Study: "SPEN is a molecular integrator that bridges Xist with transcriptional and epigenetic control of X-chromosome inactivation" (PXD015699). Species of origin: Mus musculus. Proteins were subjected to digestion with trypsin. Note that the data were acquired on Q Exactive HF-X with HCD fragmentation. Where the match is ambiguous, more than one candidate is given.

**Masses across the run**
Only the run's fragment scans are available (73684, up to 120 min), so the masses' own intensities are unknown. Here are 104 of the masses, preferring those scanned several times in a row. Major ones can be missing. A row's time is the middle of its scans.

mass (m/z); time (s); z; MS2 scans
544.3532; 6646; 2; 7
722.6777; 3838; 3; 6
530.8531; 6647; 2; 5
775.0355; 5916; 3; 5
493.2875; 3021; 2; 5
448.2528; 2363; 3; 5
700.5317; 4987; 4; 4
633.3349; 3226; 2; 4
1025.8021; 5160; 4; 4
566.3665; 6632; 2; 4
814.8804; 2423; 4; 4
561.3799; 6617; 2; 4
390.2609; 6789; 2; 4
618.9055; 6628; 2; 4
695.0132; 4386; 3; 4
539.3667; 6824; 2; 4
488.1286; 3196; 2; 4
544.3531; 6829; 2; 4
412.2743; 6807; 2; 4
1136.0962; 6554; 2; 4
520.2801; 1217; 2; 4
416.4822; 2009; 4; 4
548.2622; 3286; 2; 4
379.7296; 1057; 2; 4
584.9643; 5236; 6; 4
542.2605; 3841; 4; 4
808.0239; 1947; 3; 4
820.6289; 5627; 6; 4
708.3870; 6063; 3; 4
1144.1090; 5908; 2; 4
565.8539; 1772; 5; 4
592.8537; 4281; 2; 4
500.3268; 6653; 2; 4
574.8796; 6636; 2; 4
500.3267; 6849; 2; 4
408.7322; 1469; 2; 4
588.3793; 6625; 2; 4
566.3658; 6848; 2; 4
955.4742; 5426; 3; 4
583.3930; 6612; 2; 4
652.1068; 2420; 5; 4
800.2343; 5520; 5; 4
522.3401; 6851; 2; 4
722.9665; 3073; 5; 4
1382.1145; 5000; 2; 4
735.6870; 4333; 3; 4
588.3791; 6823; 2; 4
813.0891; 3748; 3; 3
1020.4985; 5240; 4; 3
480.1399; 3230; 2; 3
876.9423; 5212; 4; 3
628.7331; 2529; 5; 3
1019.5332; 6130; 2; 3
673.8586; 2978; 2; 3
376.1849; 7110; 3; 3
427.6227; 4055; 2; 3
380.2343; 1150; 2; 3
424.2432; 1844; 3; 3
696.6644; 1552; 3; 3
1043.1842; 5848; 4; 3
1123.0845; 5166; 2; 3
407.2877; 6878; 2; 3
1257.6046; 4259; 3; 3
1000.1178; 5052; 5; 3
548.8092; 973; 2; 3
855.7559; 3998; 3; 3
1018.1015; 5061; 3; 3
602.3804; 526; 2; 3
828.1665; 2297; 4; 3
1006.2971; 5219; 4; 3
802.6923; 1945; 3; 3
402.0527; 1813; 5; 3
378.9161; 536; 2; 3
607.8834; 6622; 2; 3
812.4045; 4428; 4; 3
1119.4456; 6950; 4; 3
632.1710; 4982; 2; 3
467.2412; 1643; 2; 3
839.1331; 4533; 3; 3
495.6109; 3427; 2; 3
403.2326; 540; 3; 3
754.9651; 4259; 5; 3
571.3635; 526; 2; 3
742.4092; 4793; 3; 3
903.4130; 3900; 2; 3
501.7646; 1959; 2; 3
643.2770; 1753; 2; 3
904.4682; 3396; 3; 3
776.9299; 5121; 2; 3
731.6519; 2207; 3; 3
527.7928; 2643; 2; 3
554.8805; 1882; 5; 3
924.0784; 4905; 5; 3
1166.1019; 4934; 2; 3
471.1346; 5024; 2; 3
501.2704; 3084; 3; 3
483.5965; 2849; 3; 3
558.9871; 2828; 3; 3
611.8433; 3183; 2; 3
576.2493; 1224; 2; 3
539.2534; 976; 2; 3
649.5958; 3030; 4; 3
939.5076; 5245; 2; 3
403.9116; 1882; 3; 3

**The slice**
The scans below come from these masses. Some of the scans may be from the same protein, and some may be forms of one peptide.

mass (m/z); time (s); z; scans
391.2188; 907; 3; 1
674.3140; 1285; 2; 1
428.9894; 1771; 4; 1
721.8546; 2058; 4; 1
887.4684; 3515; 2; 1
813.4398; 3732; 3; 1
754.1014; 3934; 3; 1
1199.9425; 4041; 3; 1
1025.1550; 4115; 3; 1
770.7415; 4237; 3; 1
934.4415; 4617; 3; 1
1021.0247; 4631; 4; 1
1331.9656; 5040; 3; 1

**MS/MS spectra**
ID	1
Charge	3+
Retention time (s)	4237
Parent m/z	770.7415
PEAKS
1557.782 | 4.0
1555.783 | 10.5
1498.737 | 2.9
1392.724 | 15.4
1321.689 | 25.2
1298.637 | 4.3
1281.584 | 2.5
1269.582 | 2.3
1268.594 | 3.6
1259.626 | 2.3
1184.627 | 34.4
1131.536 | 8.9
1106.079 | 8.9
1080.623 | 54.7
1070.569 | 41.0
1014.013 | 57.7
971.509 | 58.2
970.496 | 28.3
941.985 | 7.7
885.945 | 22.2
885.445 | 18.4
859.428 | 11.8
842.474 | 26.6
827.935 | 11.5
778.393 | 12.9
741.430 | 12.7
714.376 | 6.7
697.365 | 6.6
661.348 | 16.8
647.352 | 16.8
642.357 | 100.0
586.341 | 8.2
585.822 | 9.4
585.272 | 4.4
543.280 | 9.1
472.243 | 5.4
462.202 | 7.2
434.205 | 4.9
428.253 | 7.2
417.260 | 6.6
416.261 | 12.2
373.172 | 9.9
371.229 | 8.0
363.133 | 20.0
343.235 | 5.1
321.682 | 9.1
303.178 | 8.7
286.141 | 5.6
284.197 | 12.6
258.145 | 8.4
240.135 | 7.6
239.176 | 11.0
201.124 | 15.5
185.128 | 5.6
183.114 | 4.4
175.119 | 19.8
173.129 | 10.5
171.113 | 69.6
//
Assignments: {"175.119": "y1", "303.178": "y2", "416.261": "y3", "642.357": "y5", "321.682": "y5^2", "741.430": "y6", "842.474": "y7", "971.509": "y8", "1184.627": "y10", "1321.689": "y11", "661.348": "y11^2", "1392.724": "y12", "1555.783": "y13", "778.393": "y13^2", "827.935": "y14^2", "885.445": "y15^2", "941.985": "y16^2", "970.496": "y17^2", "1014.013": "y18^2", "1106.079": "y20^2", "171.113": "b2", "284.197": "b3", "371.229": "b4", "428.253": "b5", "343.235": "a4", "173.129": "internal LS-28", "183.114": "internal LS-18", "185.128": "internal AL", "201.124": "internal LS", "240.135": "internal LSG-18", "258.145": "internal LSG", "286.141": "internal GLD", "373.172": "internal SGLD", "885.945": "y15^2 isotope"}
Call: VALSGLDVYAHNVETVPELQR
Confidence in the match: 99%
Alternatives: -

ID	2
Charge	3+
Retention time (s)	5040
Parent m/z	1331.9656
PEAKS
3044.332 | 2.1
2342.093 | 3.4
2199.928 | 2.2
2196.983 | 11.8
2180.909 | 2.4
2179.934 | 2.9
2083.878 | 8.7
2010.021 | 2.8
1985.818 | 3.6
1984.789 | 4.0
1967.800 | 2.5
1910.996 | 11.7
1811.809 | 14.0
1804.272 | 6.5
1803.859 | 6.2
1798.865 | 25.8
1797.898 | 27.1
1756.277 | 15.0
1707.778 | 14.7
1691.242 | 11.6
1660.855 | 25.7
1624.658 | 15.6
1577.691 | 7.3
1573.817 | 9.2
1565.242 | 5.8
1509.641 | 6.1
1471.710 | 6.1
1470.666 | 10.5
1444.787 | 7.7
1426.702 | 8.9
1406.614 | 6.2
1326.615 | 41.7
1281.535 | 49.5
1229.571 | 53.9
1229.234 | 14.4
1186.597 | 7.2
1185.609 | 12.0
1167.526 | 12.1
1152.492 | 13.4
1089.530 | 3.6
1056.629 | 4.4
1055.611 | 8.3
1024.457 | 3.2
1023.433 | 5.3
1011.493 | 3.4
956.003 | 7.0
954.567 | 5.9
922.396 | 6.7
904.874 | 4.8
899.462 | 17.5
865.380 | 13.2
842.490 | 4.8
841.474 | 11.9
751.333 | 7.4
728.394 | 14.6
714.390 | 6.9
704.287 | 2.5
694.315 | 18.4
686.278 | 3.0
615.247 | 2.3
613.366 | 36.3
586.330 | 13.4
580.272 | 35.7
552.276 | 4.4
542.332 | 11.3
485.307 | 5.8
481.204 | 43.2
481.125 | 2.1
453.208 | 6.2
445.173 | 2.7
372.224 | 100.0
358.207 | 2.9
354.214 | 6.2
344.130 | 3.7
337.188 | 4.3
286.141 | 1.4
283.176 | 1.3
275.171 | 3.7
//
Assignments: {"275.171": "y2", "372.224": "y3", "485.307": "y4", "542.332": "y5", "613.366": "y6", "728.394": "y7", "841.474": "y8", "954.567": "y9", "1055.611": "y10", "1444.787": "y13", "1573.817": "y14", "1660.855": "y15", "1797.898": "y16", "899.462": "y16^2", "1910.996": "y17", "956.003": "y17^2", "1185.609": "y22^2", "1565.242": "y29^2", "1707.778": "y32^2", "481.204": "b4", "580.272": "b5", "694.315": "b6", "751.333": "b7", "865.380": "b8", "922.396": "b9", "1023.433": "b10", "1152.492": "b11", "1281.535": "b12", "1509.641": "b14", "1624.658": "b15", "1984.789": "b19", "2083.878": "b20", "2196.983": "b21", "1167.526": "b22^2", "1691.242": "b31^2", "1811.809": "b34^2", "354.214": "y3-18", "714.390": "y13-17^2", "904.874": "b17-18^2", "1967.800": "b19-17", "2179.934": "b21-17", "453.208": "a4", "552.276": "a5", "344.130": "internal PMD", "445.173": "internal PMDT"}
Call: [Acetyl]-ATEHVNGNGTEEPMDTTSAVIHSENFQTLLDAGLPQK
Confidence in the match: 99%
Alternatives: -

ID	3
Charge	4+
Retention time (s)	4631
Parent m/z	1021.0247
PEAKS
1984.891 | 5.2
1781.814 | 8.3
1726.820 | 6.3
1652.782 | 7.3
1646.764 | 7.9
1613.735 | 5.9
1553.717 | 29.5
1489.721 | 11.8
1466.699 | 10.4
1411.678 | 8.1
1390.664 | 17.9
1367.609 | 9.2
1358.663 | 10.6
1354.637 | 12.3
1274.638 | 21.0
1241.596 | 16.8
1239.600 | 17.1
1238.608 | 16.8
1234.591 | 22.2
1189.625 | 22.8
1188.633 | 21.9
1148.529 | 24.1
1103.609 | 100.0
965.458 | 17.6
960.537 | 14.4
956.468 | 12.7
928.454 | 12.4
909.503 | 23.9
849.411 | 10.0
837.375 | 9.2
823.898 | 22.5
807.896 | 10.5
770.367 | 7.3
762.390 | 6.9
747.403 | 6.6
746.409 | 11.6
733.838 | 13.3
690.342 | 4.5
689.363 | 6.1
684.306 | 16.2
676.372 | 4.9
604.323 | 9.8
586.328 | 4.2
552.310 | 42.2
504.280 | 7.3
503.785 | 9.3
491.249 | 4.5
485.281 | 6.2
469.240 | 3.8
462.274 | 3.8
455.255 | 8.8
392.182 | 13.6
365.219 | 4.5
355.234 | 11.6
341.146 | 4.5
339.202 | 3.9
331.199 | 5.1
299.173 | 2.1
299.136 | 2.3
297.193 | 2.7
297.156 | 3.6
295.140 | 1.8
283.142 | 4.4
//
Assignments: {"331.199": "y3", "909.503": "y9", "455.255": "y9^2", "503.785": "y10^2", "1103.609": "y11", "552.310": "y11^2", "604.323": "b5", "1367.609": "b12", "684.306": "b12^2", "1466.699": "b13", "733.838": "b13^2", "1613.735": "b14", "1726.820": "b15", "1238.608": "b22^2", "1489.721": "b28^2", "339.202": "internal PAVA", "365.219": "internal PPAV"}
Call: RQAFTPSSTMMEVFLQEKPPAVATSTAAPPPPSSPLPSK
Confidence in the match: 90%
Alternatives: -

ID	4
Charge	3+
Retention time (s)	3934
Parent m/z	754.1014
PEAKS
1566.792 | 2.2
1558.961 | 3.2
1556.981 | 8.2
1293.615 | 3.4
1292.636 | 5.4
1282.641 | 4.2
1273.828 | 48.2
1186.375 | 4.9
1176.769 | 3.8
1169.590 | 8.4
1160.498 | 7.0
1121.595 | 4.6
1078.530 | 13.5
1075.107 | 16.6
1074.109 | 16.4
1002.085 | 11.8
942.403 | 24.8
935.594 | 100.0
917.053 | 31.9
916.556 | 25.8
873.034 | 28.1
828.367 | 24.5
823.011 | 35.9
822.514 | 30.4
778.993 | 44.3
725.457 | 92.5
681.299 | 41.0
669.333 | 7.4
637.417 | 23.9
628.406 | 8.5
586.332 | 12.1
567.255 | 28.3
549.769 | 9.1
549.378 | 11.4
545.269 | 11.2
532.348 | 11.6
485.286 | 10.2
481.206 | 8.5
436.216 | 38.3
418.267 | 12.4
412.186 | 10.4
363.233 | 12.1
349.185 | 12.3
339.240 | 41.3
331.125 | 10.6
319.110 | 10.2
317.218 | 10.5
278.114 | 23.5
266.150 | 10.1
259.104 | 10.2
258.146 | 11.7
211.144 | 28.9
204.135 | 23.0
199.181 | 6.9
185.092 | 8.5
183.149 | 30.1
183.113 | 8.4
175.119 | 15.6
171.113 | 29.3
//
Assignments: {"204.135": "y2", "317.218": "y3", "418.267": "y4", "628.406": "y6", "725.457": "y7", "363.233": "y7^2", "935.594": "y9", "532.348": "y10^2", "1176.769": "y11", "1273.828": "y12", "637.417": "y12^2", "1556.981": "y15", "778.993": "y15^2", "822.514": "y16^2", "873.034": "y17^2", "916.556": "y18^2", "1002.085": "y20^2", "1074.109": "y22^2", "171.113": "b2", "258.146": "b3", "412.186": "b5-17", "183.149": "internal PL-28", "185.092": "internal SP", "211.144": "internal PL", "259.104": "internal SGN", "339.240": "internal PLK", "549.378": "internal PLKPL", "823.011": "y16^2 isotope", "917.053": "y18^2 isotope"}
Call: IGSGNSTSPSVPLKPLPPLTLGK
Confidence in the match: 99%
Alternatives: -

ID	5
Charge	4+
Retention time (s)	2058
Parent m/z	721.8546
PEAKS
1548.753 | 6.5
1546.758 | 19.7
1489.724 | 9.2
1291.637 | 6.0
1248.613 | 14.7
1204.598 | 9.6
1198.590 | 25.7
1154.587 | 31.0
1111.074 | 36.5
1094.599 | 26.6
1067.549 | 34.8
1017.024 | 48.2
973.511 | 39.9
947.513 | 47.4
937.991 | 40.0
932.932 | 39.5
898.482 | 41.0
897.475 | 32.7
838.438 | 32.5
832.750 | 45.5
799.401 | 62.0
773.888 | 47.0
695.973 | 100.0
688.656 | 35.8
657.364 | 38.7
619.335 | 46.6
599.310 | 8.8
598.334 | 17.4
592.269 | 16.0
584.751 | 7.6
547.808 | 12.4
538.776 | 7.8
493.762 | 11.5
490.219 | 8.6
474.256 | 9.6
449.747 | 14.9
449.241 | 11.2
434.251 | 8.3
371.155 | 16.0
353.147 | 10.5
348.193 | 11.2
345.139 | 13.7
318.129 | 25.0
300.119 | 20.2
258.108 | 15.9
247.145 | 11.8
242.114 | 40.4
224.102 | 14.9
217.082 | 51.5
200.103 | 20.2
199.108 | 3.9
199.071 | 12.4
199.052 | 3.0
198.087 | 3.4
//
Assignments: {"434.251": "y3", "619.335": "y5", "947.513": "y8", "474.256": "y8^2", "538.776": "y9^2", "1204.598": "y10", "1291.637": "y11", "1489.724": "y13", "1546.758": "y14", "773.888": "y14^2", "937.991": "y17^2", "973.511": "y18^2", "1017.024": "y19^2", "1067.549": "y20^2", "1111.074": "y21^2", "1154.587": "y22^2", "1248.613": "y24^2", "832.750": "y24^3", "490.219": "b5", "242.114": "b3-18", "371.155": "b4-18", "199.071": "internal SE-18", "199.108": "internal PT", "217.082": "internal SE", "258.108": "internal QE", "300.119": "internal TSE-18", "318.129": "internal TSE", "345.139": "internal SQE"}
Call: ATSETSSSTSASLKGPTSQESQLNAMKR
Confidence in the match: 99%
Alternatives: -

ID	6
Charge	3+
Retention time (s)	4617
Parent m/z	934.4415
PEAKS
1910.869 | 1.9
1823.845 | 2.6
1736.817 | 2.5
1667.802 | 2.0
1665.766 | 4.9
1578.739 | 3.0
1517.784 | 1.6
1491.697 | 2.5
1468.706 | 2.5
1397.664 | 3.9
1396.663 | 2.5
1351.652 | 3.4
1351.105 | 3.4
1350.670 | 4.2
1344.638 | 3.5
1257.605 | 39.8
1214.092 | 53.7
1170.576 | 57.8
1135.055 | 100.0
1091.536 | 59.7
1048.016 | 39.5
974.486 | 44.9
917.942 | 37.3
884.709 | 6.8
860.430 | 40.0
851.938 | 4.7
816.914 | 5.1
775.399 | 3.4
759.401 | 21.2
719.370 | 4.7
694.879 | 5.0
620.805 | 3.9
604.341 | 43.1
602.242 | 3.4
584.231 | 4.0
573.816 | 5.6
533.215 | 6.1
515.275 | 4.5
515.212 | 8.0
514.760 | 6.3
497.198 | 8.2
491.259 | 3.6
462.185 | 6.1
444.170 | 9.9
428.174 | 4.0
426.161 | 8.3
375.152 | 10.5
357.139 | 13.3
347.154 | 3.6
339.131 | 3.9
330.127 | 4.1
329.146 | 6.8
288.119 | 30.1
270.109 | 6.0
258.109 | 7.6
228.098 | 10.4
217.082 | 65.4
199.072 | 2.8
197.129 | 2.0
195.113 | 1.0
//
Assignments: {"491.259": "y5", "604.341": "y6", "719.370": "y7", "573.816": "y11^2", "694.879": "y13^2", "1517.784": "y14", "759.401": "y14^2", "816.914": "y15^2", "860.430": "y16^2", "917.942": "y17^2", "974.486": "y18^2", "1048.016": "y19^2", "1091.536": "y20^2", "1135.055": "y21^2", "1170.576": "y22^2", "1214.092": "y23^2", "1257.605": "y24^2", "217.082": "b2", "288.119": "b3", "375.152": "b4", "462.185": "b5", "533.215": "b6", "199.072": "b2-18", "270.109": "b3-18", "357.139": "b4-18", "444.170": "b5-18", "515.212": "b6-18", "602.242": "b7-18", "347.154": "a4"}
Call: TDASSASSFLDSDELERTGIDLGTTGR
Confidence in the match: 99%
Alternatives: -

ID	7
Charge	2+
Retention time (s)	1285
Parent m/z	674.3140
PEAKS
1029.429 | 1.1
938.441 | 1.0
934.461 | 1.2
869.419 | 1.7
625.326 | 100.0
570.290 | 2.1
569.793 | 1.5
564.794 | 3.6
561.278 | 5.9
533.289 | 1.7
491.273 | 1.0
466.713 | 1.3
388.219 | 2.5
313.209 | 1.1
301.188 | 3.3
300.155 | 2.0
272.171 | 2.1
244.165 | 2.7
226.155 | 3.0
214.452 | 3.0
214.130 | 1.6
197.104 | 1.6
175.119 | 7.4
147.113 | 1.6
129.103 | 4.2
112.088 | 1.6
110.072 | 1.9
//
Assignments: {"147.113": "y1", "244.165": "y2", "301.188": "y3", "388.219": "y4", "214.130": "b2", "533.289": "b4", "129.103": "y1-18", "226.155": "y2-18", "197.104": "b2-17", "1029.429": "b8-18", "625.326": "parent-98^2", "112.088": "imm. R-17"}
Call: GRYRS[Phospho]PYSGPK
Confidence in the match: 85%
Alternatives: something else (15%)

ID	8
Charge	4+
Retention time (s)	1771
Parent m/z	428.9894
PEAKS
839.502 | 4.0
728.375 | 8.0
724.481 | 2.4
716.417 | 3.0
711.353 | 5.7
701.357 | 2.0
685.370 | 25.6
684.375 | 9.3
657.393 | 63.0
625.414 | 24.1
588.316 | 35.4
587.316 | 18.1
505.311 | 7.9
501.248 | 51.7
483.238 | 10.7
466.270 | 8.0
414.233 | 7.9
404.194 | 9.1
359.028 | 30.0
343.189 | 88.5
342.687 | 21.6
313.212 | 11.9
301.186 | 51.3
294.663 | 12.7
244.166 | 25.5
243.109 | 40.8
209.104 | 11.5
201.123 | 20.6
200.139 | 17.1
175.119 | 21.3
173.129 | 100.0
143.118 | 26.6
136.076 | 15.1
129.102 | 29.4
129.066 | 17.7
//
Assignments: {"175.119": "y1", "625.414": "y5", "313.212": "y5^2", "724.481": "y6", "839.502": "y7", "505.311": "y9^2"}
Call: MKDVTEGIDVPKKPR
Confidence in the match: 90%
Alternatives: -

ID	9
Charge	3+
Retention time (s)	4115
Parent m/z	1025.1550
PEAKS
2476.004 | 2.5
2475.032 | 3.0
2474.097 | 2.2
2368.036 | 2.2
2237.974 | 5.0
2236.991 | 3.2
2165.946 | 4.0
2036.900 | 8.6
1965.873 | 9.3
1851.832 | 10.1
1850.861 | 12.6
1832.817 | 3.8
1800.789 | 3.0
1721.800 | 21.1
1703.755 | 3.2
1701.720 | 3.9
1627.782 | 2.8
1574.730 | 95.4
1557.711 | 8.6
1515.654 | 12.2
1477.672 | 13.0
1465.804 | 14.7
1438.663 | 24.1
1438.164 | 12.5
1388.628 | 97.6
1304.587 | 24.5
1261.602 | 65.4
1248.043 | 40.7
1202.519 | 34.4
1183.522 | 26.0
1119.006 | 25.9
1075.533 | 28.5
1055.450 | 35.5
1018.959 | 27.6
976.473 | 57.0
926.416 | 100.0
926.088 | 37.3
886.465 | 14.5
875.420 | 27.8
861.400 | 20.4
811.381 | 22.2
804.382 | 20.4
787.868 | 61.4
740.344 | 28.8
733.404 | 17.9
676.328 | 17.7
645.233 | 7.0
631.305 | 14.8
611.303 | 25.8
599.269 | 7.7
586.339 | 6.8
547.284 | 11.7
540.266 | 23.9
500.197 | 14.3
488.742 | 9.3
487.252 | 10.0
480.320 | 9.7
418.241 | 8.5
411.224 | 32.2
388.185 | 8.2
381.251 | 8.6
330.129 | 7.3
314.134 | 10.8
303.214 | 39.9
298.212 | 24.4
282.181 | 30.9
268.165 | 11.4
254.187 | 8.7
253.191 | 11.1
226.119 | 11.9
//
Assignments: {"303.214": "y2", "418.241": "y3", "547.284": "y4", "676.328": "y5", "804.382": "y6", "875.420": "y7", "976.473": "y8", "488.742": "y8^2", "1075.533": "y9", "1261.602": "y11", "631.305": "y11^2", "1477.672": "y13", "1574.730": "y14", "787.868": "y14^2", "1721.800": "y15", "861.400": "y15^2", "1850.861": "y16", "1965.873": "y17", "2036.900": "y18", "1018.959": "y18^2", "2165.946": "y19", "2236.991": "y20", "1119.006": "y20^2", "1183.522": "y21^2", "1248.043": "y22^2", "1304.587": "y23^2", "1388.628": "y25^2", "926.088": "y25^3", "1438.164": "y26^2", "298.212": "b3", "1557.711": "y14-17", "1832.817": "y16-18", "268.165": "internal VPA", "282.181": "internal PAI", "314.134": "internal PTD", "330.129": "internal EEA", "381.251": "internal VPAI", "411.224": "internal PAIE", "500.197": "internal PTDGE", "540.266": "internal PAIEE", "599.269": "internal PTDGEV", "611.303": "internal PAIEEA", "926.416": "y25^3 isotope", "1438.663": "y26^2 isotope"}
Call: VVVPAIEEAEADEFPTDGEVTAQEEDRK
Confidence in the match: 99%
Alternatives: -

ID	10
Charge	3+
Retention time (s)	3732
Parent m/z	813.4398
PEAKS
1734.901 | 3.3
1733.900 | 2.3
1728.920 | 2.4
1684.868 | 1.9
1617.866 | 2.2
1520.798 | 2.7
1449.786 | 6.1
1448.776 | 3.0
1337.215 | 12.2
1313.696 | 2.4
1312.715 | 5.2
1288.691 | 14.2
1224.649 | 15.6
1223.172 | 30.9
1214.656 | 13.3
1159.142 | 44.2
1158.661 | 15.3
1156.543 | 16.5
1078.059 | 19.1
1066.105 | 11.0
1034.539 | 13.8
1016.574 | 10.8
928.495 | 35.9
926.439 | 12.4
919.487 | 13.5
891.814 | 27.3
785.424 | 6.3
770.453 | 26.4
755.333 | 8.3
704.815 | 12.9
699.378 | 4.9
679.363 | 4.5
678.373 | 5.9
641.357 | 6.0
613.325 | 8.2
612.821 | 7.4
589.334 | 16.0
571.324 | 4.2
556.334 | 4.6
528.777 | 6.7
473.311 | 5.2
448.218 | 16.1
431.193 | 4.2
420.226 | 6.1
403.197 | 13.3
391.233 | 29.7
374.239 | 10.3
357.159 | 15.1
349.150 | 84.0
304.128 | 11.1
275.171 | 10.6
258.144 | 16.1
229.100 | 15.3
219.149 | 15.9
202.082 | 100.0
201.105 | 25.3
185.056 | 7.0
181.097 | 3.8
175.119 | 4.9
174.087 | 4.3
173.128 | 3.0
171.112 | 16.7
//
Against scan 1, the neutral mass is about 128.09 Da heavier. Recurring here: that scan's b2. Moved by the same mass, divided by the ion's charge: scan 1's y5 to 770.453 (y6 here), y10 to 1312.715 (y11 here), y11 to 1449.786 (y12 here), y12 to 1520.798 (y13 here), y17^2 to 1034.539 (y18^2 here).
Assignments: {"770.453": "y6", "1312.715": "y11", "1449.786": "y12", "1520.798": "y13", "1034.539": "y18^2", "1078.059": "y19^2", "171.112": "b2"}
Call: VALSGLDVYAHNVETVPELQRK
Confidence in the match: 90%
Alternatives: -

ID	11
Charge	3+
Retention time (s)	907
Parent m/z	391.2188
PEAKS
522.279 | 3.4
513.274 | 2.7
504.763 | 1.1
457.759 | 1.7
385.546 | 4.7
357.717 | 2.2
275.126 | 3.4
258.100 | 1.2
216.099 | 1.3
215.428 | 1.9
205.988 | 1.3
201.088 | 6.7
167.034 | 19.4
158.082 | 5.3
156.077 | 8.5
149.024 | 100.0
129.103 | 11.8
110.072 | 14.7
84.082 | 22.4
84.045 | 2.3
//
Assignments: {"357.717": "y6^2", "457.759": "y8^2", "522.279": "y9^2", "513.274": "b9^2", "129.103": "y1-18", "504.763": "b9-17^2", "385.546": "parent-17^3", "84.045": "imm. E-18", "84.082": "imm. K-17"}
Call: KEAEKRPADK
Confidence in the match: 90%
Alternatives: -

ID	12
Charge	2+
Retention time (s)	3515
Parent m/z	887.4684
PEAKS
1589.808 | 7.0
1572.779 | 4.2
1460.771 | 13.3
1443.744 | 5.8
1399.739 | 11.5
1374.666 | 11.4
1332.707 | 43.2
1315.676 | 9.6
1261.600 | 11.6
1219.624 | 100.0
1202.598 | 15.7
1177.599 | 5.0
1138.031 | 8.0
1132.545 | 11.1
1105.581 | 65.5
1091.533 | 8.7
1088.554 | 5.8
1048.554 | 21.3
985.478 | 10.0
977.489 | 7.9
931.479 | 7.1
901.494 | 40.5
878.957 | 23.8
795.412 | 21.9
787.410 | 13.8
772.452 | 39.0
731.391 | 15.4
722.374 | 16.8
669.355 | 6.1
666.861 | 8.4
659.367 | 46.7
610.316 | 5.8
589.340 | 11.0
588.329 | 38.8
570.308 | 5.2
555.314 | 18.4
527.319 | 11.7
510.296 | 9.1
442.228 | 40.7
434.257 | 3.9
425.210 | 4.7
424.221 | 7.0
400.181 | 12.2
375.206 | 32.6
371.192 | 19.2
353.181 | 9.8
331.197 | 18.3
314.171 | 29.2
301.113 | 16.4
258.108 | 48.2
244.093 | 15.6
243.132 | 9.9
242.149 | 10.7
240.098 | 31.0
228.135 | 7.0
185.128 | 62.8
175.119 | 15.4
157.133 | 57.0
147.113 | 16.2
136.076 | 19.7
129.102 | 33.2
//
Assignments: {"147.113": "y1", "375.206": "y3", "588.329": "y5", "659.367": "y6", "772.452": "y7", "901.494": "y8", "1048.554": "y9", "1105.581": "y10", "1219.624": "y11", "610.316": "y11^2", "1332.707": "y12", "666.861": "y12^2", "1460.771": "y13", "1589.808": "y14", "795.412": "y14^2", "185.128": "b2", "314.171": "b3", "442.228": "b4", "555.314": "b5", "669.355": "b6", "1399.739": "b13", "129.102": "y1-18", "1088.554": "y10-17", "1202.598": "y11-17", "1315.676": "y12-17", "1443.744": "y13-17", "722.374": "y13-17^2", "1572.779": "y14-17", "424.221": "b4-18", "157.133": "a2", "527.319": "a5", "878.957": "parent-17^2", "228.135": "internal LN", "240.098": "internal EQ-18", "242.149": "internal QL", "243.132": "internal LE", "258.108": "internal EQ", "353.181": "internal LEQ-18", "371.192": "internal LEQ"}
Call: ALEQLNGFELAGRPMK
Confidence in the match: 99%
Alternatives: -

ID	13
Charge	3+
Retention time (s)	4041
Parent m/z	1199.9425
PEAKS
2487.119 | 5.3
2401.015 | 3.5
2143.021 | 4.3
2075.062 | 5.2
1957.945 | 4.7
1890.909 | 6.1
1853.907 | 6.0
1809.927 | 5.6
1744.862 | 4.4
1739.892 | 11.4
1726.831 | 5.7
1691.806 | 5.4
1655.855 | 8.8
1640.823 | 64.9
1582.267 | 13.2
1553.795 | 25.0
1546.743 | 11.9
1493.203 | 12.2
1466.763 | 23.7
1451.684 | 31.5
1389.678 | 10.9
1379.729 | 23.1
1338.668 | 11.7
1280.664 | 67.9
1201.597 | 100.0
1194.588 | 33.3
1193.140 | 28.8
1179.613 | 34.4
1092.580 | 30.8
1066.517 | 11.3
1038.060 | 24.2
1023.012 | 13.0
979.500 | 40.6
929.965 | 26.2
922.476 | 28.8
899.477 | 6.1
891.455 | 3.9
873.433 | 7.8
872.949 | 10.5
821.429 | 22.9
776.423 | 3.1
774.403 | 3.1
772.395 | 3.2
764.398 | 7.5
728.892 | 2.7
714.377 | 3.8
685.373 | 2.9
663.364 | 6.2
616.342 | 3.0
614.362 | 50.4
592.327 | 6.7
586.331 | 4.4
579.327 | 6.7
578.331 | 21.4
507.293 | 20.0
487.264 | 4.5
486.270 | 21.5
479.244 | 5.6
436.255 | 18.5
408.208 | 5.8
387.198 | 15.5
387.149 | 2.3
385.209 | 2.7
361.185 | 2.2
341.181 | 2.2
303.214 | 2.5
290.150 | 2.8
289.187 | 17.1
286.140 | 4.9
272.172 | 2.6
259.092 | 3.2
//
Assignments: {"289.187": "y3", "436.255": "y4", "507.293": "y5", "578.331": "y6", "764.398": "y7", "821.429": "y8", "922.476": "y9", "1092.580": "y11", "1179.613": "y12", "1280.664": "y13", "1379.729": "y14", "1466.763": "y15", "1553.795": "y16", "1640.823": "y17", "1739.892": "y18", "387.198": "b3", "486.270": "b4", "614.362": "b5", "685.373": "b13^2", "728.892": "b14^2", "772.395": "b15^2", "1744.862": "b17", "872.949": "b17^2", "929.965": "b18^2", "979.500": "b19^2", "1023.012": "b20^2", "1066.517": "b21^2", "1338.668": "b27^2", "1201.597": "b24-17^2", "286.140": "internal PST", "290.150": "internal AAF", "361.185": "internal AAFA", "385.209": "internal PSTV"}
Call: RTEVKPSTVISGNSSSNNVSSSVTSGLTGWAAFAAK
Confidence in the match: 99%
Alternatives: -

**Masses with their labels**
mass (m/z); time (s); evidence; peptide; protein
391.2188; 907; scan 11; KEAEKRPADK; Ints12
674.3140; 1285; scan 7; GRYRS[Phospho]PYSGPK; Rbm39
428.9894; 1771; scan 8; MKDVTEGIDVPKKPR; Ints12
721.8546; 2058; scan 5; ATSETSSSTSASLKGPTSQESQLNAMKR; Ints12
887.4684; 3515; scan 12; ALEQLNGFELAGRPMK; Rbm39
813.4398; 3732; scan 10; VALSGLDVYAHNVETVPELQRK; Lias
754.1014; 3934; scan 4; IGSGNSTSPSVPLKPLPPLTLGK; Ints12
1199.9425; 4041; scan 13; RTEVKPSTVISGNSSSNNVSSSVTSGLTGWAAFAAK; Ints12
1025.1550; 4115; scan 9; VVVPAIEEAEADEFPTDGEVTAQEEDRK; Pes1
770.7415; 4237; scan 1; VALSGLDVYAHNVETVPELQR; Lias
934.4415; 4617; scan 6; TDASSASSFLDSDELERTGIDLGTTGR; Rbm39
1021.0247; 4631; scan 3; RQAFTPSSTMMEVFLQEKPPAVATSTAAPPPPSSPLPSK; Ubap2l
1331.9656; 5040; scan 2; [Acetyl]-ATEHVNGNGTEEPMDTTSAVIHSENFQTLLDAGLPQK; Syncrip

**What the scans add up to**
- Scans 1 and 10: 2 peptides of Lipoyl synthase, mitochondrial (Lias, Q99M04). These scans cover residues 225-246 of its 373 residues.
- Scans 4, 5, 8, 11 and 13: 5 peptides of Integrator complex subunit 12 (Ints12, Q9D168). These scans cover residues 94-118, 263-298, 347-369 and 419-446 of its 461 residues.
- Scans 6, 7 and 12: 3 peptides of RNA-binding protein 39 (Rbm39, Q8VH51). These scans cover residues 93-103, 307-322 and 330-356 of its 530 residues.